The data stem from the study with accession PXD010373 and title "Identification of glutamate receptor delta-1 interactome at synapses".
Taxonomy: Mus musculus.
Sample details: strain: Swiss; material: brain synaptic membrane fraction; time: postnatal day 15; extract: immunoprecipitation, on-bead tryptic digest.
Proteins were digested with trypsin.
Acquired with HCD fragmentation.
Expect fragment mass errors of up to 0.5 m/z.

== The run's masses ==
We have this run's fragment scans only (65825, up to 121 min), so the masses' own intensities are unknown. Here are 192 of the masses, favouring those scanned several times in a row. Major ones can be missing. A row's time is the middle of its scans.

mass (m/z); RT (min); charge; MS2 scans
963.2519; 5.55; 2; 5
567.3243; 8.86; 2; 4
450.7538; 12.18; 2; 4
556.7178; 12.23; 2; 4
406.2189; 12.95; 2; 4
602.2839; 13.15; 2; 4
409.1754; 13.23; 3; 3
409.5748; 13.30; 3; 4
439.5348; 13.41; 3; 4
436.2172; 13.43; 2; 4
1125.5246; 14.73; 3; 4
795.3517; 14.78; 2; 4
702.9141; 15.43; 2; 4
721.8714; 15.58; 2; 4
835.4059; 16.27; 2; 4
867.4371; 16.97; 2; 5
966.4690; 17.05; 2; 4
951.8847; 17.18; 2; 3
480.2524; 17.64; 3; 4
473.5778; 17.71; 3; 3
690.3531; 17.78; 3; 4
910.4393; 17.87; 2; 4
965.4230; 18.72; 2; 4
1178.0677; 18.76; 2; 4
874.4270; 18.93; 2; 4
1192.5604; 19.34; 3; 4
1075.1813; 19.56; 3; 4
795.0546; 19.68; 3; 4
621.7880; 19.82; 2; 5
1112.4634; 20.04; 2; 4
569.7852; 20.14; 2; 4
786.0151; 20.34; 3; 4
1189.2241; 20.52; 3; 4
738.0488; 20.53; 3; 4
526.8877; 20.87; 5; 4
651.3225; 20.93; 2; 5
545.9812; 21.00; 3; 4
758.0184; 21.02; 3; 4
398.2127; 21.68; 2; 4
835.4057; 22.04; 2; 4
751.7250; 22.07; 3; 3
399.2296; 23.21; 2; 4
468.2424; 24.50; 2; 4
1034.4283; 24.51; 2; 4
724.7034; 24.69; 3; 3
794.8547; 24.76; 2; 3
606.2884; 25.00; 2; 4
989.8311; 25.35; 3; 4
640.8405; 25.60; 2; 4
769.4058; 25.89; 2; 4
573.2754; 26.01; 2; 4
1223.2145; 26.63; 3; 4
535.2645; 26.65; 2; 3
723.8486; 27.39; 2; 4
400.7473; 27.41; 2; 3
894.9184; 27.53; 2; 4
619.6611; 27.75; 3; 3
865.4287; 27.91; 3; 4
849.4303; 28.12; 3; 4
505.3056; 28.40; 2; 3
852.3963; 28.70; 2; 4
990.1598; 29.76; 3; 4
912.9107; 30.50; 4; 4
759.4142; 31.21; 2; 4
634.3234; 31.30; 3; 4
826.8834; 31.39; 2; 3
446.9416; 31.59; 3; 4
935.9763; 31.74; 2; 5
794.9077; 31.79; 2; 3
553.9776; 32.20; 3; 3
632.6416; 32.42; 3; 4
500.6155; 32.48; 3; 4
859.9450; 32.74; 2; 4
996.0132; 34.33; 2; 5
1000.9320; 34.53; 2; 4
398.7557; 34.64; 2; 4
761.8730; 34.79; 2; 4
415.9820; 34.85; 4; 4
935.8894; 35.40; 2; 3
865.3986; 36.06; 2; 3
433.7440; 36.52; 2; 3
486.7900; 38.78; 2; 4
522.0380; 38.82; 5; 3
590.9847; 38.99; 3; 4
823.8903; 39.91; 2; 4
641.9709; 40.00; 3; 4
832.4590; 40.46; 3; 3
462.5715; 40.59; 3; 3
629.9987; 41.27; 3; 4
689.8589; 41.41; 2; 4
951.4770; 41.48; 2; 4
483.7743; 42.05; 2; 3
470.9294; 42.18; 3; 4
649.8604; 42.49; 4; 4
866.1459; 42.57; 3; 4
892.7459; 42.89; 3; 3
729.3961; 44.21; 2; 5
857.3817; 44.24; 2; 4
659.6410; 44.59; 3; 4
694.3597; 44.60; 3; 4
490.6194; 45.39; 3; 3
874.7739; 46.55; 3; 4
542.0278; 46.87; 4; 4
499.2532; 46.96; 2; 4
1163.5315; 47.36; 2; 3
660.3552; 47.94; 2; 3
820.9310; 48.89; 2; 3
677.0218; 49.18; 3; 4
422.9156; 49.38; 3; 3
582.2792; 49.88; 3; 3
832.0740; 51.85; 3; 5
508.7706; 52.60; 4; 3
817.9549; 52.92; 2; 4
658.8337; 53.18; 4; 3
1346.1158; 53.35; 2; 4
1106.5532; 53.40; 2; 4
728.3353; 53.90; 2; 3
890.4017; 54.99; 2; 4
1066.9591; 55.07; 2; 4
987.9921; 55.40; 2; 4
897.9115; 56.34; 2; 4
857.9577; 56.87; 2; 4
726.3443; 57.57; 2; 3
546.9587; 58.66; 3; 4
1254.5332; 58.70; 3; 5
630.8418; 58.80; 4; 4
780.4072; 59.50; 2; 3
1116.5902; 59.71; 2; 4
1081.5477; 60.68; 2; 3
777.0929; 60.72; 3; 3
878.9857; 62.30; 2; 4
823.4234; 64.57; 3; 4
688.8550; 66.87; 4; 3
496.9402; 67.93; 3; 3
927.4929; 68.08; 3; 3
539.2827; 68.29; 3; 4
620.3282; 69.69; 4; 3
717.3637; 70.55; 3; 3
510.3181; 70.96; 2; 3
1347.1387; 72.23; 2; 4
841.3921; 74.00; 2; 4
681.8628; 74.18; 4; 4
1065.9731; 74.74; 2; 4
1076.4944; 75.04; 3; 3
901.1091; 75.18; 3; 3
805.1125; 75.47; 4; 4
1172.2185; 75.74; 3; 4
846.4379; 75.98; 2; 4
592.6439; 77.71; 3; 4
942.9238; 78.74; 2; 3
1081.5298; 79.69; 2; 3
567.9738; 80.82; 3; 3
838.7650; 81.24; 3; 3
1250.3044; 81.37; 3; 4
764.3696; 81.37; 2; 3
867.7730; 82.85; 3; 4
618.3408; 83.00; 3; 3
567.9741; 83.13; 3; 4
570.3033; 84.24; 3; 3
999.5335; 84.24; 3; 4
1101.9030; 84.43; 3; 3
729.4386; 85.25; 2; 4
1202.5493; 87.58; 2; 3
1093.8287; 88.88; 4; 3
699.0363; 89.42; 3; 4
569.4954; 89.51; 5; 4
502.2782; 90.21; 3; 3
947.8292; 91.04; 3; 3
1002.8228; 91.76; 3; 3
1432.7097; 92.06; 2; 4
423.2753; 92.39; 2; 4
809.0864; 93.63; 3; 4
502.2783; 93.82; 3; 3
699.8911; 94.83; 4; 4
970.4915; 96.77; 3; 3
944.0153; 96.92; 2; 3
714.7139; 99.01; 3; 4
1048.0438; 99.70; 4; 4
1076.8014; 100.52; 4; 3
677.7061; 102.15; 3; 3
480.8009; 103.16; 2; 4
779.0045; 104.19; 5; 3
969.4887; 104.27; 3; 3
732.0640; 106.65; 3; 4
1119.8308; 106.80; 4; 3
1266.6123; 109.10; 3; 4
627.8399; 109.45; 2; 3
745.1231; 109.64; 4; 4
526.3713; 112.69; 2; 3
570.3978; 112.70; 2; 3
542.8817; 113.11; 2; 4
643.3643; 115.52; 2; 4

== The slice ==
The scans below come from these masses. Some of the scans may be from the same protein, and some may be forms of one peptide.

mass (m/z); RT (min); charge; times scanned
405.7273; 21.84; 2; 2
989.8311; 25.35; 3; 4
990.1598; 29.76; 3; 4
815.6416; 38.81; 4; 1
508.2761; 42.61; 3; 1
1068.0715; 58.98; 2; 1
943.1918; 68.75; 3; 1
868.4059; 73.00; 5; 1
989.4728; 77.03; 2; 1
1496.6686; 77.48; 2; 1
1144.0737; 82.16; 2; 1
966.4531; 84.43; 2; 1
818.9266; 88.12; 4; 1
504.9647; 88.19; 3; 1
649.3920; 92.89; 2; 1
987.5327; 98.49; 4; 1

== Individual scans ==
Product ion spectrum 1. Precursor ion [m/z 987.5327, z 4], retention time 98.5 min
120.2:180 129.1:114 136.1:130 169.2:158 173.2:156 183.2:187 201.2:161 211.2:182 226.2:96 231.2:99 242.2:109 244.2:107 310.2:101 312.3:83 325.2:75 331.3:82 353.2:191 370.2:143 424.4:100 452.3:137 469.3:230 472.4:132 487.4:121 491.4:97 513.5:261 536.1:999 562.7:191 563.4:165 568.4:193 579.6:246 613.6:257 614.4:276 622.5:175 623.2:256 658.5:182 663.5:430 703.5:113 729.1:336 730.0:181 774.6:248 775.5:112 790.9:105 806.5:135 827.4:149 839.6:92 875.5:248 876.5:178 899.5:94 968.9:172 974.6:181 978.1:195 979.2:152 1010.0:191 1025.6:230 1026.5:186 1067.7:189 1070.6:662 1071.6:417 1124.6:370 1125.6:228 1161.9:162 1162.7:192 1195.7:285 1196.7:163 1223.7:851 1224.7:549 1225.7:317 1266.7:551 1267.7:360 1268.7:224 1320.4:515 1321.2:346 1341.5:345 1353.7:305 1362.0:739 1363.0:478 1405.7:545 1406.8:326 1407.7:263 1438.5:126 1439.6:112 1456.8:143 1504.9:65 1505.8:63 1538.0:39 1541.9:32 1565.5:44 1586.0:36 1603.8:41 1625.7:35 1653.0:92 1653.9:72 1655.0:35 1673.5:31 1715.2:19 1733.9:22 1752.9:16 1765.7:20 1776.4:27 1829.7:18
Interpreted peaks: 244.2: y(2); 331.3: y(3); 876.5: y(8); 1070.6: y(10); 536.1: y(10)++; 1266.7: y(12); 1362.0: y(26)++; 974.6: y(28)+++; 1025.6: b(11); 513.5: b(11)++; 1124.6: b(12); 562.7: b(12)++; 1223.7: b(13); 129.1: y(1)-H2O; 226.2: y(2)-H2O; 469.3: y(5)-H2O; 1195.7: a(13); 487.4: y(5) or y(9)++; 120.2: F immonium; 1026.5: b(11) 13C; 1071.6: y(10) 13C; 1125.6: b(12) 13C; 1224.7: b(13) 13C; 1267.7: y(12) 13C
Matches:
#1 GSEGAERLPGAVVPPVN[+0.9840]GVEIHVDSVLPVPPIEFGVSPK picked at isotope +1 | 65%
#2 GSEGAERLPGAVVPPVNGVEIHVDSVLPVPPIEFGVSPK picked at isotope +2 | 20%
A deamidated peptide is hard to tell from a heavier isotope of the unmodified one.
Source protein: Proline-rich coiled-coil 2B (Prrc2b, F8WHT3)

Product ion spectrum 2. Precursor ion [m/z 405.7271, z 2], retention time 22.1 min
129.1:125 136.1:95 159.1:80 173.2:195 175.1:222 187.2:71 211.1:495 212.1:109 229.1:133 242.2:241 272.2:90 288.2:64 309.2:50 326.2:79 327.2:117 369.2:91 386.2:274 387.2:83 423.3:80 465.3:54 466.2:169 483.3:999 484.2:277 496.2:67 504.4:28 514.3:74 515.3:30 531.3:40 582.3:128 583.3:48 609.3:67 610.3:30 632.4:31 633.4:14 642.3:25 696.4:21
Interpreted peaks: 175.1: y(1); 272.2: y(2); 387.2: y(3); 484.2: y(4); 696.4: y(6); 327.2: b(3); 369.2: y(3)-H2O; 466.2: y(4)-H2O; 211.1: b(2)-NH3; 309.2: b(3)-H2O
Matches:
#1 NLVPDPR | 99%
Source protein: SPATA31 subfamily H member 1 (Spata31h1, A0A1W2P6U8)

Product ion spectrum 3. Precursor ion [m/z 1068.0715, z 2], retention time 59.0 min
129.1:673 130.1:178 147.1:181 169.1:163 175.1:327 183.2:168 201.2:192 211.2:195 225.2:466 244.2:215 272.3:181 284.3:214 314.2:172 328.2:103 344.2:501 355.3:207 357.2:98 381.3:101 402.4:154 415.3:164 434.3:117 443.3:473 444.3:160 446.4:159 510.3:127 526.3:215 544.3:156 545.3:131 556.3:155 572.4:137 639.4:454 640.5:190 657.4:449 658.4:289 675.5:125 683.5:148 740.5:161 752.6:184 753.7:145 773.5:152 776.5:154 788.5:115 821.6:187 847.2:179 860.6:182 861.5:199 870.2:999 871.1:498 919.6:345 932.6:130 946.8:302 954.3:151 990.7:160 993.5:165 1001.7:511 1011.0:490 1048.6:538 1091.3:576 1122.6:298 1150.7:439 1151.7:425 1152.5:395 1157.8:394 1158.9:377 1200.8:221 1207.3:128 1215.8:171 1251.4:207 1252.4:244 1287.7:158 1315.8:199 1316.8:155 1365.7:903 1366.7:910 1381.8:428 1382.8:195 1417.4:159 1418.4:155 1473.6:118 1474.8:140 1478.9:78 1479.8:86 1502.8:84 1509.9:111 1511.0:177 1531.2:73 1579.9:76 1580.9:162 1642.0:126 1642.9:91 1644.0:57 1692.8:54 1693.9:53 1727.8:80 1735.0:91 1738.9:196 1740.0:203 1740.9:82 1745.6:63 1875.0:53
Interpreted peaks: 147.1: y(1); 244.2: y(2); 510.3: y(4); 740.5: y(6); 1365.7: y(12); 683.5: y(12)++; 1478.9: y(13); 1579.9: y(14); 1692.8: y(15); 847.2: y(15)++; 1011.0: y(18)++; 344.2: b(3); 443.3: b(4); 556.3: b(5); 657.4: b(6); 946.8: b(17)++; 129.1: y(1)-H2O; 355.3: y(3)-H2O; 211.2: b(2)-H2O; 639.4: b(6)-H2O; 752.6: b(7)-H2O; 1509.9: b(14)-NH3; 1875.0: b(17)-NH3; 201.2: a(2); 415.3: a(4); 954.3: y(17)++ or b(9); 444.3: b(4) 13C; 640.5: b(6)-H2O 13C; 1366.7: y(12) 13C; 1479.8: y(13) 13C; 1693.9: y(15) 13C
Matches:
#1 DLDVITIPSKDVVMVHEPK | 99%
Source protein: Kinesin-like protein KIF2A (Kif2a, P28740)

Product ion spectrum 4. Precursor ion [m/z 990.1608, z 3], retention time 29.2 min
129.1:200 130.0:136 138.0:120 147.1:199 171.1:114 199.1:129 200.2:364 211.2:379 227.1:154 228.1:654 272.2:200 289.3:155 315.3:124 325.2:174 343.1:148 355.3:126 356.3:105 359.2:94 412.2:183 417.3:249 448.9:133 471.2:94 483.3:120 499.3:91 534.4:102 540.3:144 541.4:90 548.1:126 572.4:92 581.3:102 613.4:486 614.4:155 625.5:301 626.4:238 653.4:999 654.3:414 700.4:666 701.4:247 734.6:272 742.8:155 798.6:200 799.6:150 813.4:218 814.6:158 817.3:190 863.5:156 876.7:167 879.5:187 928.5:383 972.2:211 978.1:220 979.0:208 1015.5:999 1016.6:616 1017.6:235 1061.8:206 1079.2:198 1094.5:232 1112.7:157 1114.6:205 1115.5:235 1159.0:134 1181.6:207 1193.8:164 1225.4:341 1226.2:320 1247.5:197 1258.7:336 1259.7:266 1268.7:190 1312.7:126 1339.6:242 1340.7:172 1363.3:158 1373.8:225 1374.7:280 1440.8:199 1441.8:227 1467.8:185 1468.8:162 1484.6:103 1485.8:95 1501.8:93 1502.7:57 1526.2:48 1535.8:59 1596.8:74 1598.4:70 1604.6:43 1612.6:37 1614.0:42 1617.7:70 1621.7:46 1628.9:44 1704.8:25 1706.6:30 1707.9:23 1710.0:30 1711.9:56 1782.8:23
Interpreted peaks: 147.1: y(1); 289.3: y(3); 417.3: y(4); 613.4: y(6); 700.4: y(7); 813.4: y(8); 928.5: y(9); 1015.5: y(10); 1114.6: y(11); 1258.7: y(13); 1373.8: y(14); 1501.8: y(15); 1159.0: y(23)++; 228.1: b(2); 325.2: b(3); 412.2: b(4); 540.3: b(5); 653.4: b(6); 879.5: b(8); 1094.5: b(10); 1181.6: b(11); 1268.7: b(12); 1339.6: b(13); 1467.8: b(14); 734.6: b(14)++; 798.6: b(15)++; 129.1: y(1)-H2O; 272.2: y(3)-NH3; 499.3: y(5)-NH3; 211.2: b(2)-NH3; 200.2: a(2) or y(2)-H2O; 614.4: y(6) 13C; 654.3: b(6) 13C; 701.4: y(7) 13C; 1016.6: y(10) 13C; 1259.7: y(13) 13C; 1468.8: b(14) 13C; 1502.7: y(15) 13C
Matches:
#1 ARPSQLPEQSSSAQQN[+0.9840]GSVSDISPVQAAK | 90%
#2 ARPSQLPEQSSSAQQ[+0.9840]NGSVSDISPVQAAK | 10%
Too few site-determining ions to place the modification firmly.
Source protein: Kinesin-like protein KIF2A (Kif2a, P28740)

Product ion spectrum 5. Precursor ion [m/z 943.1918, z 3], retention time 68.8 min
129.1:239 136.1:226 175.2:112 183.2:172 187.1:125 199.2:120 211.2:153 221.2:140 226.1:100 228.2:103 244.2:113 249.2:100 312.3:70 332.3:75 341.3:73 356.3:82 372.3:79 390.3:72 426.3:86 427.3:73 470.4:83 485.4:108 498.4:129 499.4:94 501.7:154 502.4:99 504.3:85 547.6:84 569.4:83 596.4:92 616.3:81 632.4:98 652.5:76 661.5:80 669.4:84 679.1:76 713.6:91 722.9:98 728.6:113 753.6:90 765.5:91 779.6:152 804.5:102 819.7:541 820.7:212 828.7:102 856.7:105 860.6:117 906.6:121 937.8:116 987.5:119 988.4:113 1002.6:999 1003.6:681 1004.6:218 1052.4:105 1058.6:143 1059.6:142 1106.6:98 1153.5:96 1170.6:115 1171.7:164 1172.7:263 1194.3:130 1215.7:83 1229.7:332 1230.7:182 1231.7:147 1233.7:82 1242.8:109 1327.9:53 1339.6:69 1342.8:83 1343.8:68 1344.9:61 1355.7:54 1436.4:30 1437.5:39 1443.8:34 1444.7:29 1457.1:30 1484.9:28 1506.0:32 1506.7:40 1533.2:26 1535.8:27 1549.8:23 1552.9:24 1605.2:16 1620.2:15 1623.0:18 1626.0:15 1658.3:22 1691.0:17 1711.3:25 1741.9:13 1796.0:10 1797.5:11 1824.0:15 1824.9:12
Interpreted peaks: 175.2: y(1); 616.3: y(6); 804.5: y(8); 1002.6: y(10); 1172.7: y(12); 1229.7: y(13); 1342.8: y(14); 1506.0: y(15); 753.6: y(15)++; 498.4: b(4); 765.5: b(7); 1824.0: b(18); 341.3: y(3)-H2O; 470.4: a(4); 136.1: Y immonium; 1003.6: y(10) 13C; 1230.7: y(13) 13C; 1343.8: y(14) 13C; 1824.9: b(18) 13C
Matches:
#1 LQKQPAVGSNSPLYLGGIPTSTGLSALR picked at isotope +2 | 75%
#2 LQKQPAVGSN[+0.9840]SPLYLGGIPTSTGLSALR picked at isotope +1 | 10%
A deamidated peptide is hard to tell from a heavier isotope of the unmodified one.
Source protein: Slit homolog 3 protein (Slit3, Q9WVB4)

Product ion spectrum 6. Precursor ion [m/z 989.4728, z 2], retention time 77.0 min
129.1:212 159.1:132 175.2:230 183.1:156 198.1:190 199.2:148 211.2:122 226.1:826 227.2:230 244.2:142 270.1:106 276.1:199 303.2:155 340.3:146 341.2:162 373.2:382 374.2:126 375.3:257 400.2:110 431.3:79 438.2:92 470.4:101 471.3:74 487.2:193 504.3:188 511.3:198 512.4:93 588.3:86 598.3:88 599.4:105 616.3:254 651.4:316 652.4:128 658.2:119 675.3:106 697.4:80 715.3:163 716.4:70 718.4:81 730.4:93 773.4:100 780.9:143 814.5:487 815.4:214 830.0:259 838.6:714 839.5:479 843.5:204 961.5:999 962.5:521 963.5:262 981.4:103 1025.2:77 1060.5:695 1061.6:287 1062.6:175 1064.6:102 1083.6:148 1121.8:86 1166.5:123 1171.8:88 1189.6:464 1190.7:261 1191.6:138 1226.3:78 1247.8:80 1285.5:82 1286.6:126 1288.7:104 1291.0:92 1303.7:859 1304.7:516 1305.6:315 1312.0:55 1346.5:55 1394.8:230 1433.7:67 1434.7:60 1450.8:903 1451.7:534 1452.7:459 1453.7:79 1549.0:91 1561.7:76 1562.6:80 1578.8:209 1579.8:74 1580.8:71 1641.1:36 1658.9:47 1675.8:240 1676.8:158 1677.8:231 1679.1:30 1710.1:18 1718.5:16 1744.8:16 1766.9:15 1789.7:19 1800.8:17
Interpreted peaks: 175.2: y(1); 276.1: y(2); 375.3: y(3); 504.3: y(4); 651.4: y(5); 814.5: y(6); 961.5: y(7); 1060.5: y(8); 1189.6: y(9); 1303.7: y(10); 1450.8: y(11); 1578.8: y(12); 1675.8: y(13); 838.6: y(13)++; 303.2: b(3); 400.2: b(4); 675.3: b(6); 487.2: y(4)-NH3; 1286.6: y(10)-NH3; 1433.7: y(11)-NH3; 1561.7: y(12)-NH3; 1658.9: y(13)-NH3; 511.3: b(5)-NH3; 658.2: b(6)-NH3; 815.4: y(6) 13C; 962.5: y(7) 13C; 1061.6: y(8) 13C; 1190.7: y(9) 13C; 1304.7: y(10) 13C; 1434.7: y(11)-NH3 13C; 1451.7: y(11) 13C; 1562.6: y(12)-NH3 13C; 1579.8: y(12) 13C; 1676.8: y(13) 13C
Matches:
#1 TSNPQFNEVFYFEVTR | 99%
Source protein: Ras GTPase-activating protein 2 (Rasa2, P58069)

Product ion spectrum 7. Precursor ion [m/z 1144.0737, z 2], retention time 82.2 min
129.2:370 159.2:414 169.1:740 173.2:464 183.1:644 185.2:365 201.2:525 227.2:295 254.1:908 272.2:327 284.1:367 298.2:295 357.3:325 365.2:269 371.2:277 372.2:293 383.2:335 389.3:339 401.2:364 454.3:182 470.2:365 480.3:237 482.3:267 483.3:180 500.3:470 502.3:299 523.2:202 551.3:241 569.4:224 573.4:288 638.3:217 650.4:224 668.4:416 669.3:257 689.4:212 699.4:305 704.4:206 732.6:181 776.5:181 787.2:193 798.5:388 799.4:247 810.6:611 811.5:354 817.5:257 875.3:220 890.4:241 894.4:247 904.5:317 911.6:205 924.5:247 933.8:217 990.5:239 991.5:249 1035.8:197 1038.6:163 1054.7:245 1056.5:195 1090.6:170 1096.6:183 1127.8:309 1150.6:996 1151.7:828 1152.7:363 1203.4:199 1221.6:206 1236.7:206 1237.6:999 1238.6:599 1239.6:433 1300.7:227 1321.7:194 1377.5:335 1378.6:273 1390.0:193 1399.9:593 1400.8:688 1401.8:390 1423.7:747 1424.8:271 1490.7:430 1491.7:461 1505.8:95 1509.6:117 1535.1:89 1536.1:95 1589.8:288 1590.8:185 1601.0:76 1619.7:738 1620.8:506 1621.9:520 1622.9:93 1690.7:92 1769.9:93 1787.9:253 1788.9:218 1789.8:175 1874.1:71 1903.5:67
Interpreted peaks: 389.3: y(3); 502.3: y(4); 573.4: y(5); 704.4: y(6); 924.5: y(8); 1150.6: y(10); 1237.6: y(11); 1423.7: y(12); 1619.7: y(14); 810.6: y(14)++; 1690.7: y(15); 1787.9: y(16); 894.4: y(16)++; 201.2: b(2); 272.2: b(3); 500.3: b(5); 668.4: b(7); 129.2: y(1)-H2O; 371.2: y(3)-H2O; 372.2: y(3)-NH3; 1505.8: y(13)-NH3; 1769.9: y(16)-H2O; 183.1: b(2)-H2O; 254.1: b(3)-H2O; 482.3: b(5)-H2O; 650.4: b(7)-H2O; 173.2: a(2); 357.3: a(4); 569.4: a(6); 159.2: W immonium; 1151.7: y(10) 13C; 1238.6: y(11) 13C; 1424.8: y(12) 13C; 1620.8: y(14) 13C; 1788.9: y(16) 13C
Matches:
#1 VTALDPAPVWSPEGYMALQNK | 99%
Source protein: Proline-rich coiled-coil 2B (Prrc2b, F8WHT3)

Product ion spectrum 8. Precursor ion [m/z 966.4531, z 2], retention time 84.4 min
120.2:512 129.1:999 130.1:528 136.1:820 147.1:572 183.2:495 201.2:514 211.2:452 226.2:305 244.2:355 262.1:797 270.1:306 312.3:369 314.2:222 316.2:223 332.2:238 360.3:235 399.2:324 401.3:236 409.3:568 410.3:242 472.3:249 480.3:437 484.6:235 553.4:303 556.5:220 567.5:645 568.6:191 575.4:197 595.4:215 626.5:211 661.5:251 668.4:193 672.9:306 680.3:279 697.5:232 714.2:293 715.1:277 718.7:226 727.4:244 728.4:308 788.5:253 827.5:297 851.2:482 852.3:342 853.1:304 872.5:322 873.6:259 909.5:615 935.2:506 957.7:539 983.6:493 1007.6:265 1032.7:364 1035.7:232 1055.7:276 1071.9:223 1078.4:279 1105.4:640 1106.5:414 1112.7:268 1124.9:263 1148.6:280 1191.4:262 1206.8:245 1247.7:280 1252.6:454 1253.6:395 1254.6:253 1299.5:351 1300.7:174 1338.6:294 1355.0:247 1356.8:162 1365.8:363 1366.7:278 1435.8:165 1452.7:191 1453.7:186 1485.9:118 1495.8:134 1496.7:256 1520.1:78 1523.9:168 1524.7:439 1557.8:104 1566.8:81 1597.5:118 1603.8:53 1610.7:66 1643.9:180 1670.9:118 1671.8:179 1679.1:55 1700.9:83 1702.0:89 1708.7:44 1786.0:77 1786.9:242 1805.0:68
Interpreted peaks: 147.1: y(1); 262.1: y(2); 409.3: y(3); 480.3: y(4); 567.5: y(5); 680.3: y(6); 827.5: y(7); 1105.4: b(9); 553.4: b(9)++; 1252.6: b(10); 1365.8: b(11); 1452.7: b(12); 1523.9: b(13); 1670.9: b(14); 1786.0: b(15); 129.1: y(1)-H2O; 211.2: b(2)-H2O; 1435.8: b(12)-NH3; 201.2: a(2); 1495.8: a(13); 957.7: precursor-H2O++; 120.2: F immonium; 568.6: y(5) 13C; 1106.5: b(9) 13C; 1253.6: b(10) 13C; 1366.7: b(11) 13C; 1453.7: b(12) 13C
Matches:
#1 DLFEERGEEFLSAFDK | 98%
Source protein: Proline-rich coiled-coil 2B (Prrc2b, F8WHT3)

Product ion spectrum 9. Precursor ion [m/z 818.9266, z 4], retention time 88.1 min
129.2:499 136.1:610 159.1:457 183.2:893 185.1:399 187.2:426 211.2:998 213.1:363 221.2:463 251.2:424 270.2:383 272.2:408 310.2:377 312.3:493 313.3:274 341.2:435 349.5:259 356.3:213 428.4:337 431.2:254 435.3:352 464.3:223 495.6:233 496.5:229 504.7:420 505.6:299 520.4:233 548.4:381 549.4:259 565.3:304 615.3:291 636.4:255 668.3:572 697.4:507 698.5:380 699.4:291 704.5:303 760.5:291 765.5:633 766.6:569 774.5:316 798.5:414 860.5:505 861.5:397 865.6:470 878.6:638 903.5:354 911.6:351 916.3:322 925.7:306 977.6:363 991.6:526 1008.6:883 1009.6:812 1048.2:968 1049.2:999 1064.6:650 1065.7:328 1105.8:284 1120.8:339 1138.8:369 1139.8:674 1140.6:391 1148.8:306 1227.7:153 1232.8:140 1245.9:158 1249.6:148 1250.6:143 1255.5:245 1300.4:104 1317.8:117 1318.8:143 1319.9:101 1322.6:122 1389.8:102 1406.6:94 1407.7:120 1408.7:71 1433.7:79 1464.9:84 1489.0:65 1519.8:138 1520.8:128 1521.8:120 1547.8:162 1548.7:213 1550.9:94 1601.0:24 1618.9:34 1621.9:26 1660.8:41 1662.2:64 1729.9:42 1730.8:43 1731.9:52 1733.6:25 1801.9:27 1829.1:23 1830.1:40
Interpreted peaks: 464.3: y(4); 565.3: y(5); 636.4: y(6); 765.5: y(7); 878.6: y(8); 977.6: y(9); 1064.6: y(10); 1249.6: y(22)++; 211.2: b(2); 435.3: b(4); 548.4: b(5); 774.5: b(7); 1048.2: b(18)++; 1318.8: b(23)++; 903.5: b(24)+++; 1433.7: b(26)++; 129.2: y(1)-H2O; 1389.8: y(13)-NH3; 1731.9: y(16)-NH3; 183.2: a(2); 270.2: a(3); 136.1: Y immonium; 1065.7: y(10) 13C
Matches:
#1 IPSHLPEYTTDLRLNDNDISVLEATGIFK picked at isotope +1 | 98%
Source protein: Slit homolog 3 protein (Slit3, Q9WVB4)

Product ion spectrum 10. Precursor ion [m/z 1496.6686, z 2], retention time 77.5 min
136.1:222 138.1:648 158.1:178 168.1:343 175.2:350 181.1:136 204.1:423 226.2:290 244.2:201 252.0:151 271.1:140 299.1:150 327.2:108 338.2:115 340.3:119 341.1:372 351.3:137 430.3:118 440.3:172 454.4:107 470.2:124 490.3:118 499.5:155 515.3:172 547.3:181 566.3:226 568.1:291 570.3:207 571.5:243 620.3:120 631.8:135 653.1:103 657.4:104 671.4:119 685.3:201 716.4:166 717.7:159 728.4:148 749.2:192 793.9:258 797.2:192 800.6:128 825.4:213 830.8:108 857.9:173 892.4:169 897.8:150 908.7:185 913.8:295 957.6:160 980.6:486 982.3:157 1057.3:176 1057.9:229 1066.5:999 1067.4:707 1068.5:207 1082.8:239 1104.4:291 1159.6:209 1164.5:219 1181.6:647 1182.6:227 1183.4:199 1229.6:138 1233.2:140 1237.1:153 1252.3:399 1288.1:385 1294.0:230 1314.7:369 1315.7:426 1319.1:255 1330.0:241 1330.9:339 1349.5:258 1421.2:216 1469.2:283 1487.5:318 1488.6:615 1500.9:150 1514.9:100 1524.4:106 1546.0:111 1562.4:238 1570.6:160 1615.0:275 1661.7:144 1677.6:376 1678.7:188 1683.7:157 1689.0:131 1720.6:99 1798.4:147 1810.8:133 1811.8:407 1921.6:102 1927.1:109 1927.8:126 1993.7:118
Interpreted peaks: 175.2: y(1); 338.2: y(2); 908.7: y(7); 1066.5: y(9); 1181.6: y(10); 1514.9: y(13); 1677.6: y(14); 749.2: b(6); 1314.7: b(10); 1810.8: b(14); 158.1: y(1)-NH3; 1164.5: y(10)-NH3; 620.3: a(5); 1487.5: precursor-H2O++; 1067.4: y(9) 13C
Matches:
#1 YLENQTFRFDYAFDDSAPNEMVYR picked at isotope +1 | 90%
Source protein: Kinesin-like protein KIF2A (Kif2a, P28740)

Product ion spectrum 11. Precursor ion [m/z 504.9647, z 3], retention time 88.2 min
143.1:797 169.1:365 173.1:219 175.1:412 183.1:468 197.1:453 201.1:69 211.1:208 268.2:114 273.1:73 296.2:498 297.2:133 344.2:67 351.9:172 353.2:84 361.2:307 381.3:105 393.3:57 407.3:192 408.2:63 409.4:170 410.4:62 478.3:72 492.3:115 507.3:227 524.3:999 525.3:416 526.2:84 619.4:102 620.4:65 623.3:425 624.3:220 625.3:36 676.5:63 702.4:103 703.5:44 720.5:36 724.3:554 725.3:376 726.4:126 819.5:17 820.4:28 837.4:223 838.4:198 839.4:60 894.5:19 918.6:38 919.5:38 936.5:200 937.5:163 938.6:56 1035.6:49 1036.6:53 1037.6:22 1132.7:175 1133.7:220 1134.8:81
Interpreted peaks: 175.1: y(1); 407.3: y(3); 478.3: y(4); 820.4: y(8); 623.3: y(11)++; 268.2: b(3); 936.5: b(9); 1035.6: b(10); 676.5: b(6)-NH3; 409.4: b(8)-H2O++; 918.6: b(9)-H2O; 143.1: a(2); 408.2: y(3) 13C
Matches:
#1 GLPRRLAATVATMR | 85%
#2 anything else | 15%
Source protein: Conserved oligomeric Golgi complex subunit 7 (Cog7, Q3UM29)

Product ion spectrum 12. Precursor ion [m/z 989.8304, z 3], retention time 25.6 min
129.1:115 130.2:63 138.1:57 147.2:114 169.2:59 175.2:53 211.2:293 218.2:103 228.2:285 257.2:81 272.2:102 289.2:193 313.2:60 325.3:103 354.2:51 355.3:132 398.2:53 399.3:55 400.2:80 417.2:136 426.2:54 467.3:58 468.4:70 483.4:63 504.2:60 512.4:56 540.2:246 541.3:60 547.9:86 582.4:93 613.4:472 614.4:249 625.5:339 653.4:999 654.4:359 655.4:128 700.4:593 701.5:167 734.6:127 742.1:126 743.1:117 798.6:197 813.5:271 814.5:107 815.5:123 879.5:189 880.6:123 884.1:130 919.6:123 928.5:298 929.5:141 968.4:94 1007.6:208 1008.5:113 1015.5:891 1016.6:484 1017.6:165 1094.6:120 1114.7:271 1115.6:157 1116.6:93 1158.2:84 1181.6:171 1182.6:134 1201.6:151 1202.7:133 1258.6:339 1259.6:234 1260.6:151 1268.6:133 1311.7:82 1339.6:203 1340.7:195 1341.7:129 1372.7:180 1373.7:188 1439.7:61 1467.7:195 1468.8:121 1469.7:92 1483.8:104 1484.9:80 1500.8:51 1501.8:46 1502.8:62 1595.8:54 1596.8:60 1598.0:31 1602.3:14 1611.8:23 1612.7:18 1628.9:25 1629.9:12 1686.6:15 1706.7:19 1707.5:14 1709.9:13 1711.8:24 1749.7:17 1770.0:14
Relative to scan 4, this peptide measures about 0.99 Da lighter. Recurring here: scan 4's y(4), y(6), y(7), y(8), y(9), y(10), y(11) and y(13).
Interpreted peaks: 147.2: y(1); 218.2: y(2); 289.2: y(3); 417.2: y(4); 613.4: y(6); 700.4: y(7); 813.5: y(8); 928.5: y(9); 1015.5: y(10); 1114.7: y(11); 1201.6: y(12); 1258.6: y(13); 1372.7: y(14); 1500.8: y(15); 1628.9: y(16); 1158.2: y(23)++; 228.2: b(2); 325.3: b(3); 540.2: b(5); 653.4: b(6); 879.5: b(8); 1007.6: b(9); 504.2: b(9)++; 1094.6: b(10); 547.9: b(10)++; 1181.6: b(11); 1268.6: b(12); 1339.6: b(13); 1467.7: b(14); 734.6: b(14)++; 1595.8: b(15); 798.6: b(15)++; 1709.9: b(16); 884.1: b(17)++; 129.1: y(1)-H2O; 272.2: y(3)-NH3; 399.3: y(4)-H2O; 400.2: y(4)-NH3; 742.1: y(15)-H2O++; 1611.8: y(16)-NH3; 211.2: b(2)-NH3; 512.4: a(5); 1311.7: a(13); 541.3: b(5) 13C; 614.4: y(6) 13C; 654.4: b(6) 13C; 701.5: y(7) 13C; 814.5: y(8) 13C; 880.6: b(8) 13C; 929.5: y(9) 13C; 1008.5: b(9) 13C; 1016.6: y(10) 13C; 1115.6: y(11) 13C; 1182.6: b(11) 13C; 1202.7: y(12) 13C; 1259.6: y(13) 13C; 1340.7: b(13) 13C; 1373.7: y(14) 13C; 1468.8: b(14) 13C; 1501.8: y(15) 13C; 1596.8: b(15) 13C; 1612.7: y(16)-NH3 13C; 1629.9: y(16) 13C
Matches:
#1 ARPSQLPEQSSSAQQNGSVSDISPVQAAK | 99%
Source protein: Kinesin-like protein KIF2A (Kif2a, P28740)

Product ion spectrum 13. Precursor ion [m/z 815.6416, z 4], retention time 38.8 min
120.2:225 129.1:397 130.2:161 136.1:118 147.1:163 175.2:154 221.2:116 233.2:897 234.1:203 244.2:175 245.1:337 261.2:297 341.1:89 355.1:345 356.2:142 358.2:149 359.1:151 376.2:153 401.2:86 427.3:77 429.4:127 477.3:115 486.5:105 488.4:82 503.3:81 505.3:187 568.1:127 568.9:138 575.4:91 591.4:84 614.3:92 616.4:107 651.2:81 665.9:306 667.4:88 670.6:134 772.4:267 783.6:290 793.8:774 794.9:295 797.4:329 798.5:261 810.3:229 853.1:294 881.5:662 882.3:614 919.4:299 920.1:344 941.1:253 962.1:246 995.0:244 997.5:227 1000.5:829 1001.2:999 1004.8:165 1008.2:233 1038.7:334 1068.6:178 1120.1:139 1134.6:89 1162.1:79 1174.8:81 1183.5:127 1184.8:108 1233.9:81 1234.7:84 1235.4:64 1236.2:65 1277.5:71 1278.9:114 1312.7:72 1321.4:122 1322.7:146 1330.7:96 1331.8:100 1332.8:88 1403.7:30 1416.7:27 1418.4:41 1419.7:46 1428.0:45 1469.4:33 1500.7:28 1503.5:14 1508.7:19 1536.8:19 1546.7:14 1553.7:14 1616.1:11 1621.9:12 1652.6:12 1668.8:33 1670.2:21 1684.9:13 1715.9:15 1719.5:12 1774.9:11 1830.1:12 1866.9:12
Interpreted peaks: 147.1: y(1); 221.2: y(3)++; 997.5: y(8); 1134.6: y(9); 568.1: y(9)++; 1330.7: y(11); 665.9: y(11)++; 1546.7: y(13); 853.1: y(15)++; 1068.6: y(19)++; 1183.5: y(21)++; 1277.5: y(23)++; 1321.4: y(24)++; 881.5: y(24)+++; 962.1: y(26)+++; 1000.5: y(27)+++; 261.2: b(2); 376.2: b(3); 505.3: b(4); 129.1: y(1)-H2O; 358.2: b(3)-H2O; 797.4: b(15)-H2O++; 233.2: a(2); 1004.8: y(18)++ or b(19)-H2O++; 120.2: F immonium; 136.1: Y immonium; 1331.8: y(11) 13C
Matches:
#1 FLDEISSTETKESSGTSEPVHLKEGEMYK picked at isotope +1 | 99%
Source protein: Ras GTPase-activating protein 2 (Rasa2, P58069)

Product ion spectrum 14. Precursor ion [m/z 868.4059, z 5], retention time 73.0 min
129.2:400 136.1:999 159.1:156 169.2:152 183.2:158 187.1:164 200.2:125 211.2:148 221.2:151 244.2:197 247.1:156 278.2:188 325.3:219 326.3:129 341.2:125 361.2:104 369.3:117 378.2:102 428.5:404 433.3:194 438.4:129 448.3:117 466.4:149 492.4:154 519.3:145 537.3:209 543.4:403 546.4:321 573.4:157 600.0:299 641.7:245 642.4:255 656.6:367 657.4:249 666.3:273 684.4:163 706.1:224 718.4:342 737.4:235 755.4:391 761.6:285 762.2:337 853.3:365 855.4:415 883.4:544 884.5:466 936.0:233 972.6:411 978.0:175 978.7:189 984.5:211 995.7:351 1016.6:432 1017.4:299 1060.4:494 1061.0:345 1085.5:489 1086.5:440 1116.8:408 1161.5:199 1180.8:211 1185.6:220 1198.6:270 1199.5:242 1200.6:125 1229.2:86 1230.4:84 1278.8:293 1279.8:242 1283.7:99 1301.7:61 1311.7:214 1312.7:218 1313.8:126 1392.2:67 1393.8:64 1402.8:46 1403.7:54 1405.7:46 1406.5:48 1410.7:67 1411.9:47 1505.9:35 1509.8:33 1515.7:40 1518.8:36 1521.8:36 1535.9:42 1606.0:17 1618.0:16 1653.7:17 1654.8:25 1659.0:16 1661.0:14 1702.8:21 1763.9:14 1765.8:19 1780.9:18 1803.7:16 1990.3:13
Interpreted peaks: 433.3: y(4); 546.4: y(5); 718.4: y(7); 855.4: y(8); 428.5: y(8)++; 984.5: y(9); 1085.5: y(10); 543.4: y(10)++; 1198.6: y(11); 600.0: y(11)++; 1311.7: y(12); 656.6: y(12)++; 1410.7: y(13); 706.1: y(13)++; 1654.8: y(15); 995.7: y(18)++; 1116.8: y(20)++; 1180.8: y(21)++; 1278.8: y(23)++; 1402.8: y(25)++; 1016.6: y(27)+++; 1403.7: y(38)+++; 187.1: b(2); 466.4: b(5); 537.3: b(6); 684.4: b(7); 755.4: b(8); 378.2: b(8)++; 883.4: b(9); 1406.5: b(13); 244.2: y(2)-H2O; 1521.8: y(14)-H2O; 169.2: b(2)-H2O; 448.3: b(5)-H2O; 519.3: b(6)-H2O; 666.3: b(7)-H2O; 737.4: b(8)-H2O; 159.1: a(2); 1060.4: y(19)++ or y(28)+++; 136.1: Y immonium; 1199.5: y(11) 13C; 1312.7: y(12) 13C; 1411.9: y(13) 13C
Matches:
#1 EGAAHAFAQYNMDQFTPVKIEGYDDQ[+0.9840]VLITEHGDLGNSR | 75%
#2 anything else | 25%
Source protein: F-actin-capping protein subunit alpha-1 (Capza1, P47753), if the peptide is right

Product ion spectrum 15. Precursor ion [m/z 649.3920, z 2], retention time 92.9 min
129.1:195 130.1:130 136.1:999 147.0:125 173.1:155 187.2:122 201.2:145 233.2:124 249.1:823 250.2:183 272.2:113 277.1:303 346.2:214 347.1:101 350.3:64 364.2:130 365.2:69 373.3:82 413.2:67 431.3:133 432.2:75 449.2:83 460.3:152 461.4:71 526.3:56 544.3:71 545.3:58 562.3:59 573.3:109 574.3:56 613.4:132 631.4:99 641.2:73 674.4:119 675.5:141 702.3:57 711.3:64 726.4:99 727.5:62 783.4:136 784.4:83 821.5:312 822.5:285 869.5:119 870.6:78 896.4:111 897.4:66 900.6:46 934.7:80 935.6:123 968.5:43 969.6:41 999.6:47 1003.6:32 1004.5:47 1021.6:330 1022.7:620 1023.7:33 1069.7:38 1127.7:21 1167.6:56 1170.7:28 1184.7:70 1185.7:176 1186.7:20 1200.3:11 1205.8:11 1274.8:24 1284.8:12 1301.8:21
Interpreted peaks: 147.0: y(1); 373.3: y(3); 460.3: y(4); 573.3: y(5); 674.4: y(6); 821.5: y(7); 934.7: y(8); 1021.6: y(9); 1184.7: y(10); 277.1: b(2); 364.2: b(3); 129.1: y(1)-H2O; 1003.6: y(9)-H2O; 1004.5: y(9)-NH3; 1167.6: y(10)-NH3; 346.2: b(3)-H2O; 249.1: a(2); 449.2: a(4); 136.1: Y immonium
Matches:
#1 IYSIFTLSLLK | 99%
Source protein: Ras GTPase-activating protein 2 (Rasa2, P58069)

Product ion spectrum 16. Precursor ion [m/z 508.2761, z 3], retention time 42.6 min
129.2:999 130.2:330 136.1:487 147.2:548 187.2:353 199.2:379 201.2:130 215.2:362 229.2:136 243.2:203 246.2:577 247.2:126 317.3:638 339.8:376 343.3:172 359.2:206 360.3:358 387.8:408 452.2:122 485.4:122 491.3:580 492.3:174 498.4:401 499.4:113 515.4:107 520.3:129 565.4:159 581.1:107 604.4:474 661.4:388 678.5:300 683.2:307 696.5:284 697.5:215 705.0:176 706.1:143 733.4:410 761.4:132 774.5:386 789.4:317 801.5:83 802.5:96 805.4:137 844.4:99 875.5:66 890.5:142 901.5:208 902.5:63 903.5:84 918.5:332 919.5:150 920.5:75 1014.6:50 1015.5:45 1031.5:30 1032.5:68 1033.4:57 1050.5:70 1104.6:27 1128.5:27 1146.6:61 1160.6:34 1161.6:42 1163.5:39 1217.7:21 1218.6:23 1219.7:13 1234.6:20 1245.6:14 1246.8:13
Interpreted peaks: 147.2: y(1); 246.2: y(2); 360.3: y(3); 491.3: y(4); 604.4: y(5); 733.4: y(6); 705.0: y(11)++; 498.4: b(4); 661.4: b(5); 789.4: b(6); 918.5: b(7); 1031.5: b(8); 129.2: y(1)-H2O; 229.2: y(2)-NH3; 343.3: y(3)-NH3; 844.4: y(7)-NH3; 901.5: b(7)-NH3; 1014.6: b(8)-NH3; 199.2: a(2); 136.1: Y immonium; 492.3: y(4) 13C; 499.4: b(4) 13C; 902.5: b(7)-NH3 13C; 919.5: b(7) 13C
Matches:
#1 LLRDYQELMNVK picked at isotope +1 | 90%
Source protein: Keratin, type II cytoskeletal 2 epidermal (KRT2, P35908, Homo sapiens) (or a close relative), a common contaminant

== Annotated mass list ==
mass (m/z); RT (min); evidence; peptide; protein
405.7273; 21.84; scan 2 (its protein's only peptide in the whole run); NLVPDPR; Spata31h1 (rests on one peptide)
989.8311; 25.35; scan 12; ARPSQLPEQSSSAQQNGSVSDISPVQAAK; Kif2a
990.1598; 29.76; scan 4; ARPSQLPEQSSSAQQN[+0.9840]GSVSDISPVQAAK (site uncertain); Kif2a
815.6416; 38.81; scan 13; FLDEISSTETKESSGTSEPVHLKEGEMYK picked at isotope +1; Rasa2
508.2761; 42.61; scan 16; LLRDYQELMNVK picked at isotope +1; KRT2 of Homo sapiens (or a close relative), a contaminant
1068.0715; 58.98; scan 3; DLDVITIPSKDVVMVHEPK; Kif2a
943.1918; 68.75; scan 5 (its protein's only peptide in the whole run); LQKQPAVGSNSPLYLGGIPTSTGLSALR picked at isotope +2 (uncertain); Slit3 (rests on one peptide)
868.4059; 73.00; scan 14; EGAAHAFAQYNMDQFTPVKIEGYDDQ[+0.9840]VLITEHGDLGNSR (uncertain); Capza1, if the peptide is right
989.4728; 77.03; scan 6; TSNPQFNEVFYFEVTR; Rasa2
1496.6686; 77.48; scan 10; YLENQTFRFDYAFDDSAPNEMVYR picked at isotope +1; Kif2a
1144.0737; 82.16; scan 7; VTALDPAPVWSPEGYMALQNK; Prrc2b
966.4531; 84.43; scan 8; DLFEERGEEFLSAFDK; Prrc2b
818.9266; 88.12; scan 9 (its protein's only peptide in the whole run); IPSHLPEYTTDLRLNDNDISVLEATGIFK picked at isotope +1; Slit3 (rests on one peptide)
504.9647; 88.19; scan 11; GLPRRLAATVATMR; Cog7
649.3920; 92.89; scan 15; IYSIFTLSLLK; Rasa2
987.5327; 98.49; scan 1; GSEGAERLPGAVVPPVN[+0.9840]GVEIHVDSVLPVPPIEFGVSPK picked at isotope +1 (uncertain); Prrc2b

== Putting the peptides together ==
- Scans 1, 7 and 8: 3 peptides of Proline-rich coiled-coil 2B (Prrc2b, F8WHT3). These scans cover residues 752-772, 812-827 and 1755-1793 of its 2230 residues.
- Scans 3, 4, 10 and 12: 3 peptides of Kinesin-like protein KIF2A (Kif2a, P28740). These scans cover residues 117-145, 241-259 and 267-290 of its 705 residues.
- Scans 5 and 9: 2 peptides of Slit homolog 3 protein (Slit3, Q9WVB4). These scans cover residues 526-554 and 1265-1292 of its 1523 residues.
- Scans 6, 13 and 15: 3 peptides of Ras GTPase-activating protein 2 (Rasa2, P58069). These scans cover residues 215-230, 584-612 and 760-770 of its 847 residues.